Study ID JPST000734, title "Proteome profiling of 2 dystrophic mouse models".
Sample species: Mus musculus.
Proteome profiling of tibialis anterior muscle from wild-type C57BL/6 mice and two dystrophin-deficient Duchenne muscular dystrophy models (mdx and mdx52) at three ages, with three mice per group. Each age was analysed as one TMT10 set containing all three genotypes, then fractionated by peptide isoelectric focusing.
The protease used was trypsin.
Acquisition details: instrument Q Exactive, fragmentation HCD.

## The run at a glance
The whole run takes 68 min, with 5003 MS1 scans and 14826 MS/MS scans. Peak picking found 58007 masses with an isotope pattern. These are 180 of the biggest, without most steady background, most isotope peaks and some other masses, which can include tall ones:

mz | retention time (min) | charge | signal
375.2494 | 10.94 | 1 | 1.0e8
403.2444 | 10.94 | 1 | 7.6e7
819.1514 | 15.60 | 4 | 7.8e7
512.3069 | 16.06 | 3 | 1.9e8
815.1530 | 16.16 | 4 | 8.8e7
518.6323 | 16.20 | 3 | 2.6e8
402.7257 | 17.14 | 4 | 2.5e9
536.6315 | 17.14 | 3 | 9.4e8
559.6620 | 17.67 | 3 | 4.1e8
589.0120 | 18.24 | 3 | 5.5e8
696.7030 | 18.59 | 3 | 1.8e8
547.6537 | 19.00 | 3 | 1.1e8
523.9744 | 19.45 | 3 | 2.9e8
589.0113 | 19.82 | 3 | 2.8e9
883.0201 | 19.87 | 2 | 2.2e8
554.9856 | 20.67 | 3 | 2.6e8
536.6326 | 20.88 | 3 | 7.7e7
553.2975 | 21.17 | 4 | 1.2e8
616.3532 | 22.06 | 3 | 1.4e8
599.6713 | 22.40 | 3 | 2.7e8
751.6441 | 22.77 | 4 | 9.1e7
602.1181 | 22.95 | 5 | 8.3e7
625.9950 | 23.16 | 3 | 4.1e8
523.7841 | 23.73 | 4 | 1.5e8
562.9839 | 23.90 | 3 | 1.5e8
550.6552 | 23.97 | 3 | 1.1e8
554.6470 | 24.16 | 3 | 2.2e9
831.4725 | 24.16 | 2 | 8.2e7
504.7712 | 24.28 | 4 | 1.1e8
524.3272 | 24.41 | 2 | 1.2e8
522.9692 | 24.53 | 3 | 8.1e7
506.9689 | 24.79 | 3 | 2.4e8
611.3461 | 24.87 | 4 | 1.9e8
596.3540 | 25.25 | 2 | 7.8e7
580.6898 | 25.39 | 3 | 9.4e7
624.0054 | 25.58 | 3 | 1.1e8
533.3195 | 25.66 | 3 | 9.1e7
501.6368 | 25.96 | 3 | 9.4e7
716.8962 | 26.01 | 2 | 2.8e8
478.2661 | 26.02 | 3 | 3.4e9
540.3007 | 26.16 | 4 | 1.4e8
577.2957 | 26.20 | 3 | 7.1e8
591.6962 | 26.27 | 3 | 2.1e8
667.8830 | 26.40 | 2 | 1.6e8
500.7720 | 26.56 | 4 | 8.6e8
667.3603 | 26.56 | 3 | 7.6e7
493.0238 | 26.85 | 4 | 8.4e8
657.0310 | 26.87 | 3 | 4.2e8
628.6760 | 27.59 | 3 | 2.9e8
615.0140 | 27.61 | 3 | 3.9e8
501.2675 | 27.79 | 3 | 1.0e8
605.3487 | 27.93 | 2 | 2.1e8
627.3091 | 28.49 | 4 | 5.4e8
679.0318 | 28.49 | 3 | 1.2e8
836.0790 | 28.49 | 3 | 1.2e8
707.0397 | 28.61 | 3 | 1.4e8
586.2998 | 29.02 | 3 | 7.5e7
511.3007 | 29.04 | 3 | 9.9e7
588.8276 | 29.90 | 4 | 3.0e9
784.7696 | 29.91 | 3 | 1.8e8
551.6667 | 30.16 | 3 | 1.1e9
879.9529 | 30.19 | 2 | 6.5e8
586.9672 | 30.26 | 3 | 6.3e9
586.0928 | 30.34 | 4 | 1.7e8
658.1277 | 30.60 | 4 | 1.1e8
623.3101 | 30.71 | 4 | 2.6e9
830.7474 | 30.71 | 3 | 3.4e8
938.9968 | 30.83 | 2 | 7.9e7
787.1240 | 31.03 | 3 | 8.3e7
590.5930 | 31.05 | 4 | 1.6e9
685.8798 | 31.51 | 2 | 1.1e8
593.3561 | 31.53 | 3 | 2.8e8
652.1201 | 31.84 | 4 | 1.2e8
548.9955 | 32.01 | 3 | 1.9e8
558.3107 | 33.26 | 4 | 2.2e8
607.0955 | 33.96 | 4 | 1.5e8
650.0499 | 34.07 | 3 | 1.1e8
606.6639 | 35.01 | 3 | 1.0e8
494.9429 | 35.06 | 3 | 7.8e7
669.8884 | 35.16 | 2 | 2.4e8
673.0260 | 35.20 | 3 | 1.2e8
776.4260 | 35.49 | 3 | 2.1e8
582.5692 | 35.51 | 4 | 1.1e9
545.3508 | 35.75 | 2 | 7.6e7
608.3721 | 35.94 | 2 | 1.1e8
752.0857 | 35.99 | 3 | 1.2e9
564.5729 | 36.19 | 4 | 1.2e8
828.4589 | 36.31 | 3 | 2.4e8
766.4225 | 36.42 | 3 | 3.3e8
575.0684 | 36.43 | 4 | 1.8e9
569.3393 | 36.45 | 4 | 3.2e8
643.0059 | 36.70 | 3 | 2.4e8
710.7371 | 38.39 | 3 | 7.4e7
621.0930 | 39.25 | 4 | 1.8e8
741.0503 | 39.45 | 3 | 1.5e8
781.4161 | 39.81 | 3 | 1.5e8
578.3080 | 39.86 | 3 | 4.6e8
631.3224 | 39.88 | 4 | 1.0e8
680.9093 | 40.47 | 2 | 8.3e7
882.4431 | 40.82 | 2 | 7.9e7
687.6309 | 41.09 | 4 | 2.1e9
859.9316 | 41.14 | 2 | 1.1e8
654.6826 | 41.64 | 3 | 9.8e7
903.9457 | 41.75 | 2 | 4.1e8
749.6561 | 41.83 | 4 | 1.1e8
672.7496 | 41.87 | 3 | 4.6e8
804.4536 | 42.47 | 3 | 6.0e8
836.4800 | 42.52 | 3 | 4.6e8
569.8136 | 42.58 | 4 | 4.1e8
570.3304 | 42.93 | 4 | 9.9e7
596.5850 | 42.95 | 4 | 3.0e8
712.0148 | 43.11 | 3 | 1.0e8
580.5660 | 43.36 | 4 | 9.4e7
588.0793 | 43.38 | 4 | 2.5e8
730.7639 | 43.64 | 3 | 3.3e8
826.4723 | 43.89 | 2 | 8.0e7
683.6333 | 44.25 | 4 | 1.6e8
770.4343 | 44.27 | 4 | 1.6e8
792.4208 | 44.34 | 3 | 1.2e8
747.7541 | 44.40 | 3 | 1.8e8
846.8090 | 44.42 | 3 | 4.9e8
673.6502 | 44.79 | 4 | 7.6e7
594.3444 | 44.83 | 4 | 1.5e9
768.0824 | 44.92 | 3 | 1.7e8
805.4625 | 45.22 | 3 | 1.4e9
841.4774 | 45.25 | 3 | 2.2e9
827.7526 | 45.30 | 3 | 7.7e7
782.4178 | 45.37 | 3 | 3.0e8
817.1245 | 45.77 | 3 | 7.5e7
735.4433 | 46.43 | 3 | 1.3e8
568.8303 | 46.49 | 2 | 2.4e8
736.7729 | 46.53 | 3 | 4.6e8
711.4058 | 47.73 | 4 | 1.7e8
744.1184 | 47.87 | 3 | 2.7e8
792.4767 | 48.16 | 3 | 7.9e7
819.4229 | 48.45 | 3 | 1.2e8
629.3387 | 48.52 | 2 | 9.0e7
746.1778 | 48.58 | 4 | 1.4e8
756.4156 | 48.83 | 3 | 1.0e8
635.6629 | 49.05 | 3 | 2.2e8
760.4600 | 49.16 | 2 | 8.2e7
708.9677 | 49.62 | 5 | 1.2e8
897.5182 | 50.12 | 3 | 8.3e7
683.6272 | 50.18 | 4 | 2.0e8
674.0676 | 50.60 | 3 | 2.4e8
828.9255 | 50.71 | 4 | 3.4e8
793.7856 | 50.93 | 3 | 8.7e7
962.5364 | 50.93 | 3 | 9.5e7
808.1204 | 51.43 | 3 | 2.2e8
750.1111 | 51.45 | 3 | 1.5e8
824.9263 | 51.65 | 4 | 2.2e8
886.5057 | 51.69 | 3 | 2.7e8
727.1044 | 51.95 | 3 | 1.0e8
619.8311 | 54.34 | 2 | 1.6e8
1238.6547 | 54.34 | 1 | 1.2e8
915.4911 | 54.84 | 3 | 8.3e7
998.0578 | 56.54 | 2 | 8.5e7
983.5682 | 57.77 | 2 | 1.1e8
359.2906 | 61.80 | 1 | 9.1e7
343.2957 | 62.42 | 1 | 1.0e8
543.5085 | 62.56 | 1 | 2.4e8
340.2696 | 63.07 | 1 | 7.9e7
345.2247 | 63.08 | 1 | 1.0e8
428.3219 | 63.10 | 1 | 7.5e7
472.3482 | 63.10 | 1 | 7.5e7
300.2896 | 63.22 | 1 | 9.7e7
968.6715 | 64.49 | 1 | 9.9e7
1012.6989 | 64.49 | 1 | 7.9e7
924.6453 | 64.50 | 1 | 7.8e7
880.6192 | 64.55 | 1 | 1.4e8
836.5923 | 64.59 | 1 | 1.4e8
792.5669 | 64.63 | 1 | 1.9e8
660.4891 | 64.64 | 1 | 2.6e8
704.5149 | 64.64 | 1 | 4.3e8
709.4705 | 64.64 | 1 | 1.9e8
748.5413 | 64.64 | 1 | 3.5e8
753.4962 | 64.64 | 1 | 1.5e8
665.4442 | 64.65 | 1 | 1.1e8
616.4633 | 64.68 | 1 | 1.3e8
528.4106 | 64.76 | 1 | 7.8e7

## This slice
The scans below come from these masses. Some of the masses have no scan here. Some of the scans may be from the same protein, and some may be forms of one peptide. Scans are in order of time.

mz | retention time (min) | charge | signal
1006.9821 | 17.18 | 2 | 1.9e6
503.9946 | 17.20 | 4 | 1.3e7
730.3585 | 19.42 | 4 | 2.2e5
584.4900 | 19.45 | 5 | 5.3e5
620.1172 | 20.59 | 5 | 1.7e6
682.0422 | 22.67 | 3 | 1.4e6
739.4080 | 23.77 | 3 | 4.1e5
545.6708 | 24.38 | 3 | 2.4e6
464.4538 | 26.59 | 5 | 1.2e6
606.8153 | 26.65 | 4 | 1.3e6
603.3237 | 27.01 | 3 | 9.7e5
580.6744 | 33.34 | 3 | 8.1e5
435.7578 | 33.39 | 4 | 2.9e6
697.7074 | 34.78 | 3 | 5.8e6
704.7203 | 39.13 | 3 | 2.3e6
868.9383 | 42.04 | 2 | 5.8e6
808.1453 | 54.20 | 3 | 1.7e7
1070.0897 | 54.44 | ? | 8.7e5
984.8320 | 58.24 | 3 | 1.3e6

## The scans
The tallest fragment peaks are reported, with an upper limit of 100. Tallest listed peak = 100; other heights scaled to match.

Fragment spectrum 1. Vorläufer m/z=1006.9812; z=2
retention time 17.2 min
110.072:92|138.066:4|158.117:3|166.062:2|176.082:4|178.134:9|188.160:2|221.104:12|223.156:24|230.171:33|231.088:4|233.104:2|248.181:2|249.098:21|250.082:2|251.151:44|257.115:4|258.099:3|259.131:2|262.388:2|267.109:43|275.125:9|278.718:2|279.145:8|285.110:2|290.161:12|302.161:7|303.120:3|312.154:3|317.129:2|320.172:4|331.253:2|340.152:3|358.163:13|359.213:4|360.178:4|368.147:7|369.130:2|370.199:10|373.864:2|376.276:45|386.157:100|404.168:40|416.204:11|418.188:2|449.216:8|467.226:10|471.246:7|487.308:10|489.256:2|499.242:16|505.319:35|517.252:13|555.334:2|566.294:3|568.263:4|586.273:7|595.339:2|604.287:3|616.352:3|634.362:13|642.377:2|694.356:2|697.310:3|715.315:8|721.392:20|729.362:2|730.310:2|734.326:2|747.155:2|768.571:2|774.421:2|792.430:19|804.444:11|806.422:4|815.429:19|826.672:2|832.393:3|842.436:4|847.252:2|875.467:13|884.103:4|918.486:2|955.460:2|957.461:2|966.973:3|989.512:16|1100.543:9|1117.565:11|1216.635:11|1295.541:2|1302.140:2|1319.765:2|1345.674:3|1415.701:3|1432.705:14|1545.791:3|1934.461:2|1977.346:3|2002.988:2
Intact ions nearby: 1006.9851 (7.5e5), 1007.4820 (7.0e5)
Interpreted peaks: {"386.157": "b(3)-H2O+", "110.072": "imm H", "376.276": "y(1)+", "251.151": "HL internal", "267.109": "b(2)+", "404.168": "b(3)+", "505.319": "y(2)+", "230.171": "intact tag", "223.156": "HL-CO internal", "249.098": "b(2)-H2O+", "721.392": "y(4)+", "792.430": "y(5)+", "989.512": "y(7)-CH4SO+", "499.242": "b(4)-H2O+", "1432.705": "y(11)-CH4SO+", "517.252": "b(4)+", "634.362": "y(3)+", "875.467": "y(6)-CH4SO+", "1216.635": "y(9)-CH4SO+", "1117.565": "y(8)-CH4SO+", "467.226": "HLSE internal", "487.308": "y(2)-H2O+", "275.125": "HH internal", "715.315": "b(6)-H2O+", "586.273": "b(5)-H2O+", "1345.674": "y(10)-CH4SO+", "1545.791": "y(12)-CH4SO+", "604.287": "b(5)+", "832.393": "b(7)+", "616.352": "y(3)-H2O+", "489.256": "a(4)+", "774.421": "y(5)-H2O+"}
Possible sequences:
1) EHHLSEVQNM[Oxidation]ASEEK[TMT6plex], 0.99

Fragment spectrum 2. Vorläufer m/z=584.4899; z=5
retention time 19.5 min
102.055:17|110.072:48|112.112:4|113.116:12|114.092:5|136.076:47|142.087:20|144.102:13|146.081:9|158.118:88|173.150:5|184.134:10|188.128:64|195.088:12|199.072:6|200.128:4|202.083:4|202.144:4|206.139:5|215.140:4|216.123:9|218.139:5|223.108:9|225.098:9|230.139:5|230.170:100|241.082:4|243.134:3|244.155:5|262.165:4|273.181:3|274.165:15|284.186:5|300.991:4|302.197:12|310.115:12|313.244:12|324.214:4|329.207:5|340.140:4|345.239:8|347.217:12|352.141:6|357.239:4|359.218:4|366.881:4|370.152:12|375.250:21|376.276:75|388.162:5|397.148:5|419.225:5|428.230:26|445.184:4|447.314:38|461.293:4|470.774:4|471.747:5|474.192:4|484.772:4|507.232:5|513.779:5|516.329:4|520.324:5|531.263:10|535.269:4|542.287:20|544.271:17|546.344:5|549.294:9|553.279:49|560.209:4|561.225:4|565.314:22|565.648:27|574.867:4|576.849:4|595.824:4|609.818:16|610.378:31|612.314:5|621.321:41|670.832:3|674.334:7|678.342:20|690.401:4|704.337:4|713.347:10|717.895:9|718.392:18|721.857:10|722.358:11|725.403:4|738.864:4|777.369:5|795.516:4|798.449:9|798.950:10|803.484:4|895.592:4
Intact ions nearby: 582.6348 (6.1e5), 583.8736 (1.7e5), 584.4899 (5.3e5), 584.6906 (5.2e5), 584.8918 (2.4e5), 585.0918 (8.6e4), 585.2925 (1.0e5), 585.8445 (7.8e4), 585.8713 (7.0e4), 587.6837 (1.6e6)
Interpreted peaks: {"230.170": "intact tag", "376.276": "y(1)+", "553.279": "b(8)++", "110.072": "imm H", "136.076": "imm Y", "621.321": "y(9)++", "447.314": "y(2)+", "610.378": "y(3)+", "542.287": "y(7)++", "678.342": "y(10)++", "102.055": "imm E", "544.271": "b(8)-H2O++", "609.818": "b(9)++", "310.115": "HGD internal", "370.152": "b(3)-H2O+", "722.358": "y(11)++ 13C", "721.857": "y(11)++", "713.347": "y(11)-NH3++", "223.108": "a(2)+", "674.334": "b(10)++", "612.314": "y(9)-H2O++", "397.148": "SHGD internal", "388.162": "b(3)+", "546.344": "STK[TMT6plex] internal", "777.369": "y(12)-H2O++", "560.209": "b(5)+", "738.864": "b(11)++", "474.192": "SRDD internal", "725.403": "y(4)+", "445.184": "b(4)+"}
Possible sequences:
1) YSHGDSTK[TMT6plex]LEESNASSRDDYAK[TMT6plex], 0.99

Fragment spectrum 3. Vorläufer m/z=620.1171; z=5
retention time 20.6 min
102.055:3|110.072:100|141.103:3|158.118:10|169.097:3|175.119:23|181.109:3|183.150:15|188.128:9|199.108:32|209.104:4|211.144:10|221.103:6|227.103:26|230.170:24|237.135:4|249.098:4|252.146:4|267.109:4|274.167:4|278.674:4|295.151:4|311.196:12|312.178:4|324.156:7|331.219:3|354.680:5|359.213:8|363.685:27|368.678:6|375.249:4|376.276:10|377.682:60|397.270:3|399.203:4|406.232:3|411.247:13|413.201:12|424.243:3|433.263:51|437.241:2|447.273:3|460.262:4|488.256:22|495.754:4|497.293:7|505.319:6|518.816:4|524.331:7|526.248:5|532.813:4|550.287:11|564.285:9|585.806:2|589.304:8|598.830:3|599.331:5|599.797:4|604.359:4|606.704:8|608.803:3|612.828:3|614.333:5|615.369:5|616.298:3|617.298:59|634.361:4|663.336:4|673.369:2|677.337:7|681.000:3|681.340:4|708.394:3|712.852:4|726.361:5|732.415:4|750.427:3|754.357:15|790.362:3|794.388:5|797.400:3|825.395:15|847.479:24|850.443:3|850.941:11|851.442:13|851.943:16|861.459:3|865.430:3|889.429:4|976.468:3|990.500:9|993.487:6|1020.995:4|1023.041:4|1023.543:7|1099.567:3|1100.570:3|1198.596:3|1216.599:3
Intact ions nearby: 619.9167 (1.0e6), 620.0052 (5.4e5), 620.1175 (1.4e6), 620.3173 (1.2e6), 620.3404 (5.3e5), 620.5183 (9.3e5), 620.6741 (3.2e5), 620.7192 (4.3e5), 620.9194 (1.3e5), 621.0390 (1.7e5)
Interpreted peaks: {"110.072": "imm H", "377.682": "b(4)++", "617.298": "b(3)+", "199.108": "PE-CO internal", "227.103": "PE internal", "847.479": "y(7)+", "230.170": "intact tag", "175.119": "y(1)+", "488.256": "b(2)+", "825.395": "b(5)+", "183.150": "PI-CO internal", "754.357": "b(4)+", "411.247": "y(3)+", "413.201": "b(5)++", "311.196": "y(5)++", "211.144": "PI internal", "589.304": "a(3)+", "359.213": "b(1)+", "524.331": "y(4)+", "324.156": "PEP internal", "1023.543": "y(17)++ 13C", "368.678": "b(4)-H2O++", "726.361": "a(4)+", "526.248": "b(7)++", "1020.995": "b(15)++", "267.109": "EH internal", "237.135": "VH internal", "1023.041": "y(17)++", "249.098": "EH-H2O internal", "295.151": "y(2)-NH3+", "312.178": "y(2)+", "732.415": "y(6)-H2O+", "460.262": "a(2)+", "712.852": "y(12)-H2O++", "209.104": "HA internal", "604.359": "y(5)-NH3+", "141.103": "AP-CO internal", "169.097": "AP internal", "424.243": "y(7)++", "102.055": "imm E", "681.000": "b(15)+++", "797.400": "a(5)+", "447.273": "PIVH internal", "750.427": "y(6)+", "331.219": "a(1)+", "181.109": "HA-CO internal", "437.241": "PEPI internal", "673.369": "PEPIVH internal"}
Possible sequences:
1) [TMT6plex]-EEEHAPEPIVHREEEHAPEPIVHR with an M+1 precursor, 0.99

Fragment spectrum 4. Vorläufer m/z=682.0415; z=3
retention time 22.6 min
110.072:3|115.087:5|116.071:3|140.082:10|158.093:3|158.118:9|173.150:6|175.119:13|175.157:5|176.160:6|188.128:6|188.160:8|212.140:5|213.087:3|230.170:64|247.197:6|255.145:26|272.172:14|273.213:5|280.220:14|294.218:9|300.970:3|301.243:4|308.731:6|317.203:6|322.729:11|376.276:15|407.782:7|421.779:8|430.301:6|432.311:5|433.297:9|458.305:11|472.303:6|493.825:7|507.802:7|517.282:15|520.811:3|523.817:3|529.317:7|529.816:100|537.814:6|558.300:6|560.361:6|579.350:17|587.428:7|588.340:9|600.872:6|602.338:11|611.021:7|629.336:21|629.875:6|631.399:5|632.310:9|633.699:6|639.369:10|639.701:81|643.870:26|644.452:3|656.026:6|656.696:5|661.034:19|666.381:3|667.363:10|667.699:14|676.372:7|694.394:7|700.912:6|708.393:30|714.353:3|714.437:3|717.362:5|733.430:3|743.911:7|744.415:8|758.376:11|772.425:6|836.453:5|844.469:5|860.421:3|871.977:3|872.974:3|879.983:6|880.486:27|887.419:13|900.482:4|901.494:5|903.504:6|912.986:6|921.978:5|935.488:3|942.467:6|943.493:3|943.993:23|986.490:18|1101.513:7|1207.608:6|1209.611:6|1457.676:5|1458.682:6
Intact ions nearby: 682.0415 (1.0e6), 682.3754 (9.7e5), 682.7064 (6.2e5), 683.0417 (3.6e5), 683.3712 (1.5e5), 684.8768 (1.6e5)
Interpreted peaks: {"529.816": "b(6)++", "230.170": "intact tag", "708.393": "b(9)++", "255.145": "y(2)-NH3+", "643.870": "b(8)++", "629.336": "y(6)+", "986.490": "y(9)+", "579.350": "b(7)++", "272.172": "y(2)+", "175.119": "y(1)+", "887.419": "y(8)+", "758.376": "y(7)+", "322.729": "b(2)++", "294.218": "b(1)++", "421.779": "b(4)++", "744.415": "b(10)++ 13C", "743.911": "b(10)++", "676.372": "precursor-NH3+++", "1101.513": "y(10)+", "587.428": "b(1)+", "1458.682": "y(14)+ 13C", "472.303": "b(5)++", "772.425": "b(11)++", "558.300": "y(5)+", "1457.676": "y(14)+", "836.453": "b(12)++", "644.452": "b(2)+", "158.093": "y(1)-NH3+", "520.811": "b(6)-H2O++"}
Possible sequences:
1) [TMT6plex]-K[TMT6plex]GPTTDVEEAGQTPR, 0.99

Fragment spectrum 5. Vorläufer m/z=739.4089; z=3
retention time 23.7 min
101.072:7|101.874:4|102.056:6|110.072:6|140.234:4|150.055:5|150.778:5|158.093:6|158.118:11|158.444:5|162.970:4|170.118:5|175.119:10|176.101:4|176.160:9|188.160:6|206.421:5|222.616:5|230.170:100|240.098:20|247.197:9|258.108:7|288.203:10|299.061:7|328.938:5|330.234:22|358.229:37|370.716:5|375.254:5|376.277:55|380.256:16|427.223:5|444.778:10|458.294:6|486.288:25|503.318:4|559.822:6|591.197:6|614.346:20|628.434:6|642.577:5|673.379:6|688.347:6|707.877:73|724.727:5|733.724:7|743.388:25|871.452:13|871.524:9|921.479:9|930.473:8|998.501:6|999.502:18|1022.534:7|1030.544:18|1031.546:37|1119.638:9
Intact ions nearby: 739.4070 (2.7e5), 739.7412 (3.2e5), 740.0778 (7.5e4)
Interpreted peaks: {"230.170": "intact tag", "376.277": "y(1)+", "358.229": "b(1)+", "743.388": "b(4)+", "486.288": "b(2)+", "330.234": "a(1)+", "614.346": "b(3)+", "999.502": "b(6)+", "380.256": "y(4)++", "871.452": "b(5)+", "444.778": "y(5)++", "871.524": "y(5)-NH3+", "921.479": "y(13)-NH3++", "733.724": "precursor-NH3+++", "101.072": "imm Q", "559.822": "y(7)++", "458.294": "a(2)+", "628.434": "y(3)-NH3+", "673.379": "y(9)++", "102.056": "imm E"}
Possible sequences:
1) [TMT6plex]-QQQEQQVTEENLRK[TMT6plex], 0.99

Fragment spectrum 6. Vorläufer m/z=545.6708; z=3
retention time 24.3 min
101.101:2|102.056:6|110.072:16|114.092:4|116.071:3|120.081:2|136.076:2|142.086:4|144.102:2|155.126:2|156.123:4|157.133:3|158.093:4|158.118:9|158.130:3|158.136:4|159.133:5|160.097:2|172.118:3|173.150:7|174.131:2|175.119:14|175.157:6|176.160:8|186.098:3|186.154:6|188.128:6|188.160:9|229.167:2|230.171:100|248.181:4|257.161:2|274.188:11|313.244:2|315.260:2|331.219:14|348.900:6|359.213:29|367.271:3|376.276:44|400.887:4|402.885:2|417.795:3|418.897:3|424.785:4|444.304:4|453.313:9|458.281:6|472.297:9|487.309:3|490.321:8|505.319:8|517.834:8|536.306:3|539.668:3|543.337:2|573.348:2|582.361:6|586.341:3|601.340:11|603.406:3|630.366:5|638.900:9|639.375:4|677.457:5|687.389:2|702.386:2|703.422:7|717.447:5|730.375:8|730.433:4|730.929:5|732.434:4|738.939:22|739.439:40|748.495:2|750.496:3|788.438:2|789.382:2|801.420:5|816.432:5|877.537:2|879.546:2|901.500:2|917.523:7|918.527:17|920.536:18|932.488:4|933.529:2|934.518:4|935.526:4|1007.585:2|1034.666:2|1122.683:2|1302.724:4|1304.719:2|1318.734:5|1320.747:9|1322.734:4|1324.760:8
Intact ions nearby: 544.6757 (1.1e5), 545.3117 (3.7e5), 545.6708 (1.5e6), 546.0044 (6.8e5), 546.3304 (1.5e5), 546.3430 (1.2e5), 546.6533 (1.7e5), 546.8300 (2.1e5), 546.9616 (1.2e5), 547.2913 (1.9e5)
Interpreted peaks: {"230.171": "intact tag", "376.276": "y(1)+", "359.213": "b(1)+", "331.219": "a(1)+", "601.340": "b(3)+", "638.900": "y(7)++", "472.297": "b(2)+", "453.313": "y(4)++", "517.834": "y(5)++", "102.056": "imm E", "582.361": "y(6)++", "801.420": "b(5)+", "630.366": "b(7)++", "444.304": "a(2)+", "367.271": "y(2)++", "417.795": "y(3)++", "539.668": "precursor-H2O+++", "573.348": "a(3)+", "1034.666": "y(5)+"}
Possible sequences:
1) [TMT6plex]-EIEEATK[TMT6plex]K[TMT6plex], 0.99

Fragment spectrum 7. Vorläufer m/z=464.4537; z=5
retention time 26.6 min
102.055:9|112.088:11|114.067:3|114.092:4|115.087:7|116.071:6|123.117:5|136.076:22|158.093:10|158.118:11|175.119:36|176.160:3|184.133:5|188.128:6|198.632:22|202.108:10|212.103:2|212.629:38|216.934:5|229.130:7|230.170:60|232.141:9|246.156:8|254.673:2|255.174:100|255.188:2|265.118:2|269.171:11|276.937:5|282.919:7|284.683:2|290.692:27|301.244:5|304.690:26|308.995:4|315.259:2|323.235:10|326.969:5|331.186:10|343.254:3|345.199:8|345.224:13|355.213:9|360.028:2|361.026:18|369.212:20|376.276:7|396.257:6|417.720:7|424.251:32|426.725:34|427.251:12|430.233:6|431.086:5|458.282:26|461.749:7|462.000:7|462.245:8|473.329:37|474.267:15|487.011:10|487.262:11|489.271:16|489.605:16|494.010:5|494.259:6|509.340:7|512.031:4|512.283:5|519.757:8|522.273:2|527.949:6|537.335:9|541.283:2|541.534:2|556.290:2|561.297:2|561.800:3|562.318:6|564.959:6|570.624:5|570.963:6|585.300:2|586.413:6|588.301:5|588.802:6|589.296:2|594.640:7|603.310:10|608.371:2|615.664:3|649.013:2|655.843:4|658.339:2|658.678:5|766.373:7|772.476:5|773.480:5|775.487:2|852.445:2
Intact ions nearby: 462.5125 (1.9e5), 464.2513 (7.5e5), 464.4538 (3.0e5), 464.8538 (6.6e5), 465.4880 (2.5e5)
Interpreted peaks: no assignments
Possible sequences: unassigned

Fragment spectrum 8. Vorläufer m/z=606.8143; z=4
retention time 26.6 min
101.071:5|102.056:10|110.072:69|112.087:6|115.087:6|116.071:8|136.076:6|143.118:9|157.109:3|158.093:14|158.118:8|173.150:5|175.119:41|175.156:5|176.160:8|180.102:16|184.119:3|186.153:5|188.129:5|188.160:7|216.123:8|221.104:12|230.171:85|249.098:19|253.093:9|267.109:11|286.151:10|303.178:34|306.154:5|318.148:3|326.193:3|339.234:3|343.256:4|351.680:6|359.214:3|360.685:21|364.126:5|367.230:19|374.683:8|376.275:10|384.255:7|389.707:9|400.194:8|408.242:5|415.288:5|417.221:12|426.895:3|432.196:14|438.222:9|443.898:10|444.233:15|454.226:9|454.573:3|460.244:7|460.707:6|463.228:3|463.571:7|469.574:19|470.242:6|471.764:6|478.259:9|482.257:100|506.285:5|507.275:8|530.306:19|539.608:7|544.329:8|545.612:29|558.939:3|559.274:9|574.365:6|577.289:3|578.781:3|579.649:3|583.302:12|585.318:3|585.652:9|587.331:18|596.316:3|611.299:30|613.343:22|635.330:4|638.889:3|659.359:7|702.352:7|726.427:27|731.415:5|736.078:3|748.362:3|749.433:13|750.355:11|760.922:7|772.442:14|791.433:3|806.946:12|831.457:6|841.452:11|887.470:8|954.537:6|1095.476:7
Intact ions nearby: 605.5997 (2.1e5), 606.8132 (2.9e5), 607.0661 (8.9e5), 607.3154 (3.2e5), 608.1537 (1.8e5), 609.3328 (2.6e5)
Interpreted peaks: {"482.257": "b(2)+", "230.171": "intact tag", "110.072": "imm H", "175.119": "y(1)+", "303.178": "y(2)+", "611.299": "b(3)+", "545.612": "b(10)+++", "726.427": "y(6)-CH4SO+", "613.343": "y(5)-CH4SO+", "249.098": "EH-H2O internal", "530.306": "y(4)+", "469.574": "b(8)+++", "367.230": "b(1)+", "158.093": "y(1)-NH3+", "432.196": "b(5)++", "417.221": "y(3)+", "583.302": "b(11)+++", "267.109": "EH internal", "841.452": "y(7)-CH4SO+", "102.056": "imm E", "286.151": "y(2)-NH3+", "253.093": "HN[Deamidated] internal", "544.329": "GK[TMT6plex]E internal", "374.683": "b(4)++", "400.194": "y(3)-NH3+", "659.359": "N[Deamidated]GK[TMT6plex]E internal", "460.707": "b(6)++", "954.537": "y(8)-CH4SO+", "112.087": "imm R-NH3", "306.154": "b(3)++", "415.288": "GK[TMT6plex] internal", "101.071": "imm Q", "184.119": "b(1)++", "339.234": "a(1)+", "748.362": "b(4)+", "157.109": "y(1)-H2O+"}
Possible sequences:
1) [TMT6plex]-HDEHN[Deamidated]GK[TMT6plex]ELDLM[Oxidation]INQR, 0.99

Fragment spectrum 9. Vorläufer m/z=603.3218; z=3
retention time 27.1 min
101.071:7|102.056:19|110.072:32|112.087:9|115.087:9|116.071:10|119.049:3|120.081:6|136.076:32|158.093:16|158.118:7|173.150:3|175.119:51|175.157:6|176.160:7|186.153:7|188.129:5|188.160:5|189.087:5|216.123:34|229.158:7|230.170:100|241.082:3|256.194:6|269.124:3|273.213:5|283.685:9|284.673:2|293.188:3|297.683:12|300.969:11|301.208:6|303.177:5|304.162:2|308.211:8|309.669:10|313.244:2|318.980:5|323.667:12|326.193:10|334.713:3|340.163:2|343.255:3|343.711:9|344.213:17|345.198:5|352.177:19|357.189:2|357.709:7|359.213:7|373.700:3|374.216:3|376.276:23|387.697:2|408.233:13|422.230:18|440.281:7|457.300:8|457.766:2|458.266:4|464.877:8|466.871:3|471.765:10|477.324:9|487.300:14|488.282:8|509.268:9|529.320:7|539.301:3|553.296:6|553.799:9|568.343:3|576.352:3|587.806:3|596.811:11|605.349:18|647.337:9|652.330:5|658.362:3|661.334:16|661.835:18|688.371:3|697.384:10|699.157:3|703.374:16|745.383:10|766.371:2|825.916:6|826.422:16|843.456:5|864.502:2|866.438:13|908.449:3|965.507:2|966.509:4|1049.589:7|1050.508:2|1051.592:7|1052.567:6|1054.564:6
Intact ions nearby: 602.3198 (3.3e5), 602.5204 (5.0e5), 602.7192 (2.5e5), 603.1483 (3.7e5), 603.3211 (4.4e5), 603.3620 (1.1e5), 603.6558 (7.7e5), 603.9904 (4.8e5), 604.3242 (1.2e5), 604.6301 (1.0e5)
Interpreted peaks: {"230.170": "intact tag", "175.119": "y(1)+", "136.076": "imm Y", "102.056": "imm E", "661.835": "b(9)++ 13C", "422.230": "b(5)++", "158.093": "y(1)-NH3+", "703.374": "y(6)+", "661.334": "b(9)++", "826.422": "b(5)-NH3+", "487.300": "y(4)+", "866.438": "y(7)+", "596.811": "b(8)++", "471.765": "b(6)++", "697.384": "b(4)-NH3+", "112.087": "imm R-NH3", "101.071": "imm Q", "357.709": "b(4)++", "229.158": "b(2)++", "440.281": "b(2)-NH3+", "301.208": "b(1)+", "553.296": "b(7)++", "652.330": "b(9)-H2O++", "273.213": "a(1)+", "843.456": "b(5)+", "568.343": "b(3)-NH3+", "293.188": "b(3)++", "374.216": "y(3)+", "587.806": "b(8)-H2O++", "284.673": "b(3)-NH3++", "965.507": "y(8)+", "357.189": "y(3)-NH3+"}
Possible sequences:
1) [TMT6plex]-ARQEEVYSELQAR, 0.99

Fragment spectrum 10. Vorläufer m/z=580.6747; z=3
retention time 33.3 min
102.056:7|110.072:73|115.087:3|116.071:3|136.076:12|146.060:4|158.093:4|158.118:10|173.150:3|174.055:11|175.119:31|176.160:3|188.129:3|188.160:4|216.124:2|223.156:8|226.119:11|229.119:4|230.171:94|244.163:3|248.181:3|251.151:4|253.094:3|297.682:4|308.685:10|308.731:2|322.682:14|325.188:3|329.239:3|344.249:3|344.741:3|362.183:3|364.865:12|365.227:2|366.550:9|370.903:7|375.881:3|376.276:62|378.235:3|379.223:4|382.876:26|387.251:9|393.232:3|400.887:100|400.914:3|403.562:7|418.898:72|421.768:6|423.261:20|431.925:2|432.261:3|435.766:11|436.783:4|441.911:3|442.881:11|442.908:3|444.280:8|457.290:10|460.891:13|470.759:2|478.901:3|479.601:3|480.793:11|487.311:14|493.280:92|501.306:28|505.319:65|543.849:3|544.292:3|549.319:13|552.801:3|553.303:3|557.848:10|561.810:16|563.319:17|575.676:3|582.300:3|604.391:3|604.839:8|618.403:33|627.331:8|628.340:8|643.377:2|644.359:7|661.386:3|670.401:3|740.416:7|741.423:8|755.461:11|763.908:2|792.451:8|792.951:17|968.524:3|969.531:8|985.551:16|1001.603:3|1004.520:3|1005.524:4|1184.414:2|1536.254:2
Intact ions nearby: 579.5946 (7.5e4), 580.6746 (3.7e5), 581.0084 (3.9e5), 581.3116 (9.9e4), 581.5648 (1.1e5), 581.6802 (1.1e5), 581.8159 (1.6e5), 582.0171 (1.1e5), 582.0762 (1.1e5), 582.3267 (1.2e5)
Interpreted peaks: {"230.171": "intact tag", "493.280": "b(6)++", "110.072": "imm H", "505.319": "y(2)+", "376.276": "y(1)+", "618.403": "y(3)+", "985.551": "b(6)+", "561.810": "b(7)++", "322.682": "b(3)++", "487.311": "y(2)-H2O+", "755.461": "y(4)+", "435.766": "b(5)++", "627.331": "b(3)-NH3+", "604.839": "y(8)-NH3++", "644.359": "b(3)+", "102.056": "imm E", "740.416": "b(4)-NH3+", "379.223": "b(4)++", "968.524": "b(6)-NH3+", "553.303": "b(7)-H2O++ 13C", "552.801": "b(7)-H2O++", "378.235": "y(4)++"}
Possible sequences:
1) [TMT6plex]-REELLDHLEK[TMT6plex], 0.99

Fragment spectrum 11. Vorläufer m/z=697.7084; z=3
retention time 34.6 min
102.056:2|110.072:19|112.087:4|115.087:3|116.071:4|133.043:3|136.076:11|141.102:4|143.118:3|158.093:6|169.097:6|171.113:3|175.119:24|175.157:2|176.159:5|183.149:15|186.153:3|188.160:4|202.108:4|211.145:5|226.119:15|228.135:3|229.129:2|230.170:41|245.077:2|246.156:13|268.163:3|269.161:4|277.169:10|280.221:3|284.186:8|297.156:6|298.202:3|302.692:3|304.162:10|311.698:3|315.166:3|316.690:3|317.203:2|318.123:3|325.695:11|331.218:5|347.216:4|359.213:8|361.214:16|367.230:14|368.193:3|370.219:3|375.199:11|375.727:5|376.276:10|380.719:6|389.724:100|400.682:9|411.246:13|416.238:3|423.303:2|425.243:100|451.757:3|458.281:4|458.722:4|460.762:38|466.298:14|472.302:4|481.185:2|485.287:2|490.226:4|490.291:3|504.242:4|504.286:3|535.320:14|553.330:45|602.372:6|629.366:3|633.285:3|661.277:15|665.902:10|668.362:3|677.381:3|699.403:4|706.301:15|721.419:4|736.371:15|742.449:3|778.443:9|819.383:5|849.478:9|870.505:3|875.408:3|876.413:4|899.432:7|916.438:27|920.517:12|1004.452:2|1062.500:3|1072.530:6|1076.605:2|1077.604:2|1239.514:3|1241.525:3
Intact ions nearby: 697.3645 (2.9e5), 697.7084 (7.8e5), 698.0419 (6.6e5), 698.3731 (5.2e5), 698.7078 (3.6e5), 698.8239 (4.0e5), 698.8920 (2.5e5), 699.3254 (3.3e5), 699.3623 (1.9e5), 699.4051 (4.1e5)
Interpreted peaks: {"389.724": "b(6)++", "425.243": "b(7)++", "553.330": "b(3)+", "230.170": "intact tag", "460.762": "b(8)++", "916.438": "y(8)+", "175.119": "y(1)+", "110.072": "imm H", "361.214": "b(5)++", "183.149": "PL-CO internal", "226.119": "PAG internal", "706.301": "y(6)+", "367.230": "b(1)+", "466.298": "b(2)+", "535.320": "b(3)-H2O+", "246.156": "y(2)+", "920.517": "b(8)+", "325.695": "b(4)++", "375.199": "y(3)+", "277.169": "b(3)++", "849.478": "b(7)+", "778.443": "b(6)+", "158.093": "y(1)-NH3+", "169.097": "PA internal", "297.156": "PAGA internal", "380.719": "b(6)-H2O++", "1072.530": "y(10)+", "211.145": "PL internal", "819.383": "y(7)+", "141.102": "PA-CO internal", "490.226": "y(4)+", "721.419": "b(5)+", "112.087": "imm R-NH3", "458.722": "y(8)++", "268.163": "b(3)-H2O++", "228.135": "AVG internal", "368.193": "PAGAA internal", "416.238": "b(7)-H2O++", "451.757": "b(8)-H2O++", "316.690": "b(4)-H2O++", "171.113": "AV internal", "143.118": "AV-CO internal", "245.077": "ED internal", "229.129": "y(2)-NH3+", "1077.604": "b(10)+ 13C", "1076.605": "b(10)+", "102.056": "imm E"}
Possible sequences:
1) [TMT6plex]-HVSPAGAAVGVPLSEDEAR, 0.99

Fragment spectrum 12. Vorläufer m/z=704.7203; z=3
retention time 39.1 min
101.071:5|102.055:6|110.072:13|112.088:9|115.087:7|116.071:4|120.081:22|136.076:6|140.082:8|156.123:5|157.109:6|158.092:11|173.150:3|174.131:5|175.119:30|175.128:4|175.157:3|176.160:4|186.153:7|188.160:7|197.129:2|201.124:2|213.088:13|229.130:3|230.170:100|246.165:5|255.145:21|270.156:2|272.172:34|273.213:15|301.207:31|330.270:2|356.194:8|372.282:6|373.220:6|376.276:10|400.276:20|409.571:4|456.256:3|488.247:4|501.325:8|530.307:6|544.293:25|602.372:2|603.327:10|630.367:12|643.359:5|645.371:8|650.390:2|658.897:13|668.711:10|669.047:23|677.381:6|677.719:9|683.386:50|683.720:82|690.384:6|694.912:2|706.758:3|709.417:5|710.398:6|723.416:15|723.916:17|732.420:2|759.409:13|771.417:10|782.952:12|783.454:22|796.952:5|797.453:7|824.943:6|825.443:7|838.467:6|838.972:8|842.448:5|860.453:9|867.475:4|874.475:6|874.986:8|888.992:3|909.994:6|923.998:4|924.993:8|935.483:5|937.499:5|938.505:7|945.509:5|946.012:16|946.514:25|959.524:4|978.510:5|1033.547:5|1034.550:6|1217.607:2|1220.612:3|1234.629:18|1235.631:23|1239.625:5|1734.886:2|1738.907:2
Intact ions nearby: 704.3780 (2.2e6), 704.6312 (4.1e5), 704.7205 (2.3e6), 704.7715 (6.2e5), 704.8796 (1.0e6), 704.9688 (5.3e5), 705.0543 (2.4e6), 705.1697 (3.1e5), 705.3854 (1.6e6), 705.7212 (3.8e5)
Interpreted peaks: {"230.170": "intact tag", "683.720": "precursor-CH4SO+++ 13C", "683.386": "precursor-CH4SO+++", "272.172": "y(2)+", "301.207": "b(1)+", "175.119": "y(1)+", "120.081": "imm F", "255.145": "y(2)-NH3+", "400.276": "b(2)+", "723.916": "b(9)++ 13C", "273.213": "a(1)+", "723.416": "b(9)++", "658.897": "b(8)++", "759.409": "b(5)+", "630.367": "b(4)+", "158.092": "y(1)-NH3+", "603.327": "y(5)-CH4SO+", "860.453": "b(6)+", "112.088": "imm R-NH3", "501.325": "b(3)+", "645.371": "y(9)-CH4SO++", "356.194": "y(3)-NH3+", "797.453": "b(10)++ 13C", "677.381": "y(9)++", "372.282": "a(2)+", "102.055": "imm E", "373.220": "y(3)+", "157.109": "y(1)-H2O+", "796.952": "b(10)++", "842.448": "b(6)-H2O+", "959.524": "b(7)+", "456.256": "y(4)-CH4SO+", "602.372": "a(4)+"}
Possible sequences:
1) [TMT6plex]-AVTEETVK[TMT6plex]EFM[Oxidation]TPR, 0.99
Further peaks fit a co-eluting peptide: [TMT6plex]-GGAEVQIFAPDVPQM[Oxidation]HVIDHTK[TMT6plex]GEPSER/5 at m/z 704.57, with y(4)+ 488.247, b(4)+ 544.293, b(5)+ 643.359, b(6)+ 771.417

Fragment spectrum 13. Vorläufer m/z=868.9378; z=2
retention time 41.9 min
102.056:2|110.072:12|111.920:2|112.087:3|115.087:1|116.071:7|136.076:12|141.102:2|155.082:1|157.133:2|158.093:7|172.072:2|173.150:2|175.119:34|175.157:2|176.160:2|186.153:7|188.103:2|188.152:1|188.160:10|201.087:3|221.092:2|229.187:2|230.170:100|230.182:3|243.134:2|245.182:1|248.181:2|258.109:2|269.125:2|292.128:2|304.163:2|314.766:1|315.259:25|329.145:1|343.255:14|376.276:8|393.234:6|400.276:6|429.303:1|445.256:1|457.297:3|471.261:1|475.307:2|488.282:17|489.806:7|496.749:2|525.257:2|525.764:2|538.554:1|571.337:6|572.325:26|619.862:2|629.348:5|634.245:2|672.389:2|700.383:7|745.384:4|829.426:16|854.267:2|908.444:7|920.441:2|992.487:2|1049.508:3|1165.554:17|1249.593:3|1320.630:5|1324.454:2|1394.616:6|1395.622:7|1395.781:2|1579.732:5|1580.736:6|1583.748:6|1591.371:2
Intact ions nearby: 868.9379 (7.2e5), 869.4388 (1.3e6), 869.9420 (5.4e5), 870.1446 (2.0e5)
Interpreted peaks: {"230.170": "intact tag", "175.119": "y(1)+", "572.325": "b(4)+", "315.259": "a(1)+", "1165.554": "y(11)+", "488.282": "y(4)+", "829.426": "b(7)+", "343.255": "b(1)+", "136.076": "imm Y", "908.444": "y(8)+", "1395.622": "y(14)+ 13C", "158.093": "y(1)-NH3+", "700.383": "b(6)+", "1394.616": "y(14)+", "400.276": "b(2)+", "629.348": "b(5)+", "1320.630": "b(12)+", "745.384": "y(7)+", "201.087": "AE internal", "112.087": "imm R-NH3", "457.297": "b(3)+", "1249.593": "b(11)+", "1049.508": "b(9)+", "243.134": "LE internal", "992.487": "b(8)+", "672.389": "a(6)+", "258.109": "GAE internal", "102.056": "imm E", "221.092": "YG internal", "292.128": "YGA internal", "304.163": "y(2)+", "329.145": "GAEA internal", "429.303": "a(3)+", "471.261": "y(4)-NH3+"}
Possible sequences:
1) [TMT6plex]-IGGDGAEYGAEALER, 0.99

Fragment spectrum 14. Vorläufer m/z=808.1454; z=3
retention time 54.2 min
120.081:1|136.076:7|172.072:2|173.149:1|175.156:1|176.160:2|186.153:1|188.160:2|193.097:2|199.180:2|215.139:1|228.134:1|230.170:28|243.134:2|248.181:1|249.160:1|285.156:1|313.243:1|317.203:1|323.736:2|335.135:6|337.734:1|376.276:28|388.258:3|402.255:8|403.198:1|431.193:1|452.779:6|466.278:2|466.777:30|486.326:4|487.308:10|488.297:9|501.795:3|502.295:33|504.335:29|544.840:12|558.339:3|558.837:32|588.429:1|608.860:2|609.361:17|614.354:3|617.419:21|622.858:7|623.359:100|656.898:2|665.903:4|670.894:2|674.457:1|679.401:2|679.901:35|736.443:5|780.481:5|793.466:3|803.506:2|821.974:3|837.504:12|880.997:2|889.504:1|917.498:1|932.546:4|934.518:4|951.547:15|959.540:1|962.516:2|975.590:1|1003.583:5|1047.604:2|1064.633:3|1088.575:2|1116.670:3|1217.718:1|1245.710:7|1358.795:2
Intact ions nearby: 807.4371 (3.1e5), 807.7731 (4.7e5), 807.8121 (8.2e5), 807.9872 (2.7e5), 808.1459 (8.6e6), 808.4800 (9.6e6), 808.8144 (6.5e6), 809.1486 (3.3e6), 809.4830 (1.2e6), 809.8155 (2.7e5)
Interpreted peaks: {"623.359": "b(7)++", "679.901": "b(8)++", "502.295": "b(5)++", "558.837": "b(6)++", "466.777": "b(4)++", "504.335": "y(2)+", "230.170": "intact tag", "376.276": "y(1)+", "617.419": "y(3)+", "951.547": "y(6)+", "837.504": "y(5)+", "487.308": "y(2)-NH3+", "402.255": "b(3)++", "136.076": "imm Y", "1245.710": "b(7)+", "335.135": "NGY internal", "736.443": "b(9)++", "780.481": "y(4)+", "1003.583": "b(5)+", "932.546": "b(4)+", "486.326": "y(2)-H2O+", "934.518": "y(6)-NH3+", "793.466": "b(10)++", "1064.633": "y(7)+", "821.974": "b(11)++", "1116.670": "b(6)+", "614.354": "b(7)-H2O++", "670.894": "b(8)-H2O++", "172.072": "NG internal", "1358.795": "b(8)+", "243.134": "LE internal", "803.506": "b(3)+", "1047.604": "y(7)-NH3+", "285.156": "ING internal", "337.734": "b(2)++", "674.457": "b(2)+", "317.203": "b(1)+", "215.139": "LE-CO internal", "1217.718": "a(7)+", "228.134": "IN internal", "975.590": "a(5)+"}
Possible sequences:
1) [TMT6plex]-SK[TMT6plex]EEALELINGYIQK[TMT6plex], 0.99

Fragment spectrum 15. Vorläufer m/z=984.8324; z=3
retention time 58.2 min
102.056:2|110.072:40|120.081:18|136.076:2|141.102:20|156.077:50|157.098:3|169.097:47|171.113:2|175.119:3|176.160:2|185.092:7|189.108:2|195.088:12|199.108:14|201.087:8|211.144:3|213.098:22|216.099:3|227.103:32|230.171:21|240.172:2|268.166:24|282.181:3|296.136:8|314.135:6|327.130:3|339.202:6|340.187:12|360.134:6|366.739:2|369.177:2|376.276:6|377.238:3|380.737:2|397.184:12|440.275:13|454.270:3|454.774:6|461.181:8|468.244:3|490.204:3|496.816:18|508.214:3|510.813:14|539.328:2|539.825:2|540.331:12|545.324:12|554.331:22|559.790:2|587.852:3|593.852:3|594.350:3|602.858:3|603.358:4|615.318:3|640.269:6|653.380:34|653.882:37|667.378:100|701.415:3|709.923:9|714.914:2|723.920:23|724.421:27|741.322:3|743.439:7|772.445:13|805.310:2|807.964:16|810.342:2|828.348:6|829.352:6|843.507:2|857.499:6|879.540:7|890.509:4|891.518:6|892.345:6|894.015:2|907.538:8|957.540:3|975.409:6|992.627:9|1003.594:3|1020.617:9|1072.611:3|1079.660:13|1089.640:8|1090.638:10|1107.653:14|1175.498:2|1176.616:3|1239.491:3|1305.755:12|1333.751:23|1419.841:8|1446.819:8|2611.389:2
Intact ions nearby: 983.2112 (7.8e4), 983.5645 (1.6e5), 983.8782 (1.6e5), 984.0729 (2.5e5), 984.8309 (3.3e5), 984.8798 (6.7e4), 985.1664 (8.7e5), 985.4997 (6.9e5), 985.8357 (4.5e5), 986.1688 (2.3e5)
Interpreted peaks: {"667.378": "b(9)++", "156.077": "y(1)+", "169.097": "PA internal", "110.072": "imm H", "227.103": "PE internal", "724.421": "b(10)++ 13C", "268.166": "PAV internal", "1333.751": "b(9)+", "723.920": "b(10)++", "213.098": "y(2)+", "554.331": "b(7)++", "230.171": "intact tag", "141.102": "PA-CO internal", "120.081": "imm F", "807.964": "b(12)++", "510.813": "b(6)++", "199.108": "PE-CO internal", "1107.653": "b(7)+", "772.445": "b(11)++", "1079.660": "a(7)+", "397.184": "y(4)-CH4SO+", "340.187": "PEL internal", "545.324": "b(7)-H2O++", "1305.755": "a(9)+", "195.088": "y(2)-H2O+", "1090.638": "b(7)-H2O+ 13C", "1020.617": "b(6)+", "992.627": "a(6)+", "296.136": "y(3)-CH4SO+", "1446.819": "b(10)+", "907.538": "b(5)+", "1089.640": "b(7)-H2O+", "201.087": "AE internal", "461.181": "y(4)+", "743.439": "b(4)-NH3+", "185.092": "SP internal", "879.540": "a(5)+", "314.135": "SPE internal", "829.352": "y(8)-CH4SO+ 13C", "339.202": "PAVA internal", "857.499": "b(13)++", "640.269": "y(6)-CH4SO+", "828.348": "y(8)-CH4SO+", "360.134": "y(3)+", "892.345": "y(8)+", "603.358": "b(8)++ 13C", "890.509": "b(5)-NH3+", "602.858": "b(8)++", "468.244": "PAVAE internal", "211.144": "LP internal", "282.181": "LPA internal", "957.540": "b(15)++", "594.350": "b(8)-NH3++", "216.099": "TN internal", "741.322": "y(7)-CH4SO+", "454.270": "b(5)++", "157.098": "SP-CO internal", "1003.594": "b(6)-NH3+", "593.852": "b(8)-H2O++", "1239.491": "y(11)+", "615.318": "PAVAEF internal", "377.238": "b(1)+", "805.310": "y(7)+", "380.737": "b(4)++", "102.056": "imm E", "171.113": "AV internal", "1175.498": "y(11)-CH4SO+", "714.914": "b(10)-H2O++"}
Possible sequences:
1) [TMT6plex]-FRLNFLSPELPAVAEFSTNETM[Oxidation]GH, 0.99

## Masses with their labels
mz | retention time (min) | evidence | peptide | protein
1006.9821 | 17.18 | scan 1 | EHHLSEVQNM[Oxidation]ASEEK[TMT6plex] | Idh3b
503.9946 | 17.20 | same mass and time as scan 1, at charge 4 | EHHLSEVQNM[Oxidation]ASEEK[TMT6plex] | Idh3b
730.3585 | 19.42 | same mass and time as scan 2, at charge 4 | YSHGDSTK[TMT6plex]LEESNASSRDDYAK[TMT6plex] | Ppp1r3a
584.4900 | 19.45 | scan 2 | YSHGDSTK[TMT6plex]LEESNASSRDDYAK[TMT6plex] | Ppp1r3a
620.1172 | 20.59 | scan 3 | [TMT6plex]-EEEHAPEPIVHREEEHAPEPIVHR with an M+1 precursor | Cmya5
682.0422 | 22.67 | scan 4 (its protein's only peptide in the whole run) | [TMT6plex]-K[TMT6plex]GPTTDVEEAGQTPR | Myo18a (rests on one peptide)
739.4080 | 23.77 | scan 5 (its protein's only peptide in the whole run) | [TMT6plex]-QQQEQQVTEENLRK[TMT6plex] | Plvap (rests on one peptide)
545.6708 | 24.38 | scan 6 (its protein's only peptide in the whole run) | [TMT6plex]-EIEEATK[TMT6plex]K[TMT6plex] | Fut8 (rests on one peptide)
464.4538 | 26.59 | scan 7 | unknown | -
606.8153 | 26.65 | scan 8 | [TMT6plex]-HDEHN[Deamidated]GK[TMT6plex]ELDLM[Oxidation]INQR | Ppp1r3a
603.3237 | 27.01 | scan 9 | [TMT6plex]-ARQEEVYSELQAR | Plec
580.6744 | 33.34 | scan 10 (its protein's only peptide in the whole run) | [TMT6plex]-REELLDHLEK[TMT6plex] | Tmod1 (rests on one peptide)
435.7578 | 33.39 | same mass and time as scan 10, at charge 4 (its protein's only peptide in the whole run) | [TMT6plex]-REELLDHLEK[TMT6plex] | Tmod1 (rests on one peptide)
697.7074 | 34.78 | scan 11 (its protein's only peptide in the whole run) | [TMT6plex]-HVSPAGAAVGVPLSEDEAR | Atic (rests on one peptide)
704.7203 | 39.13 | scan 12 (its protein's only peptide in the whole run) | [TMT6plex]-AVTEETVK[TMT6plex]EFM[Oxidation]TPR | Wars1 (rests on one peptide)
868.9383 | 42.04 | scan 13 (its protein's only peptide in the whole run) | [TMT6plex]-IGGDGAEYGAEALER | Globin domain-containing protein (Q9CWS5) (rests on one peptide)
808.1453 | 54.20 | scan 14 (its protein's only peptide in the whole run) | [TMT6plex]-SK[TMT6plex]EEALELINGYIQK[TMT6plex] | Pin1 (rests on one peptide)
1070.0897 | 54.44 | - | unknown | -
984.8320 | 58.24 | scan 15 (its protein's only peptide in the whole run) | [TMT6plex]-FRLNFLSPELPAVAEFSTNETM[Oxidation]GH | Hadhb (rests on one peptide)

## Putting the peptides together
- Scans 2 and 8: 2 peptides of Protein phosphatase 1 regulatory subunit 3A (Ppp1r3a, Q99MR9). These scans cover residues 313-328 and 477-498 of its 1089 residues.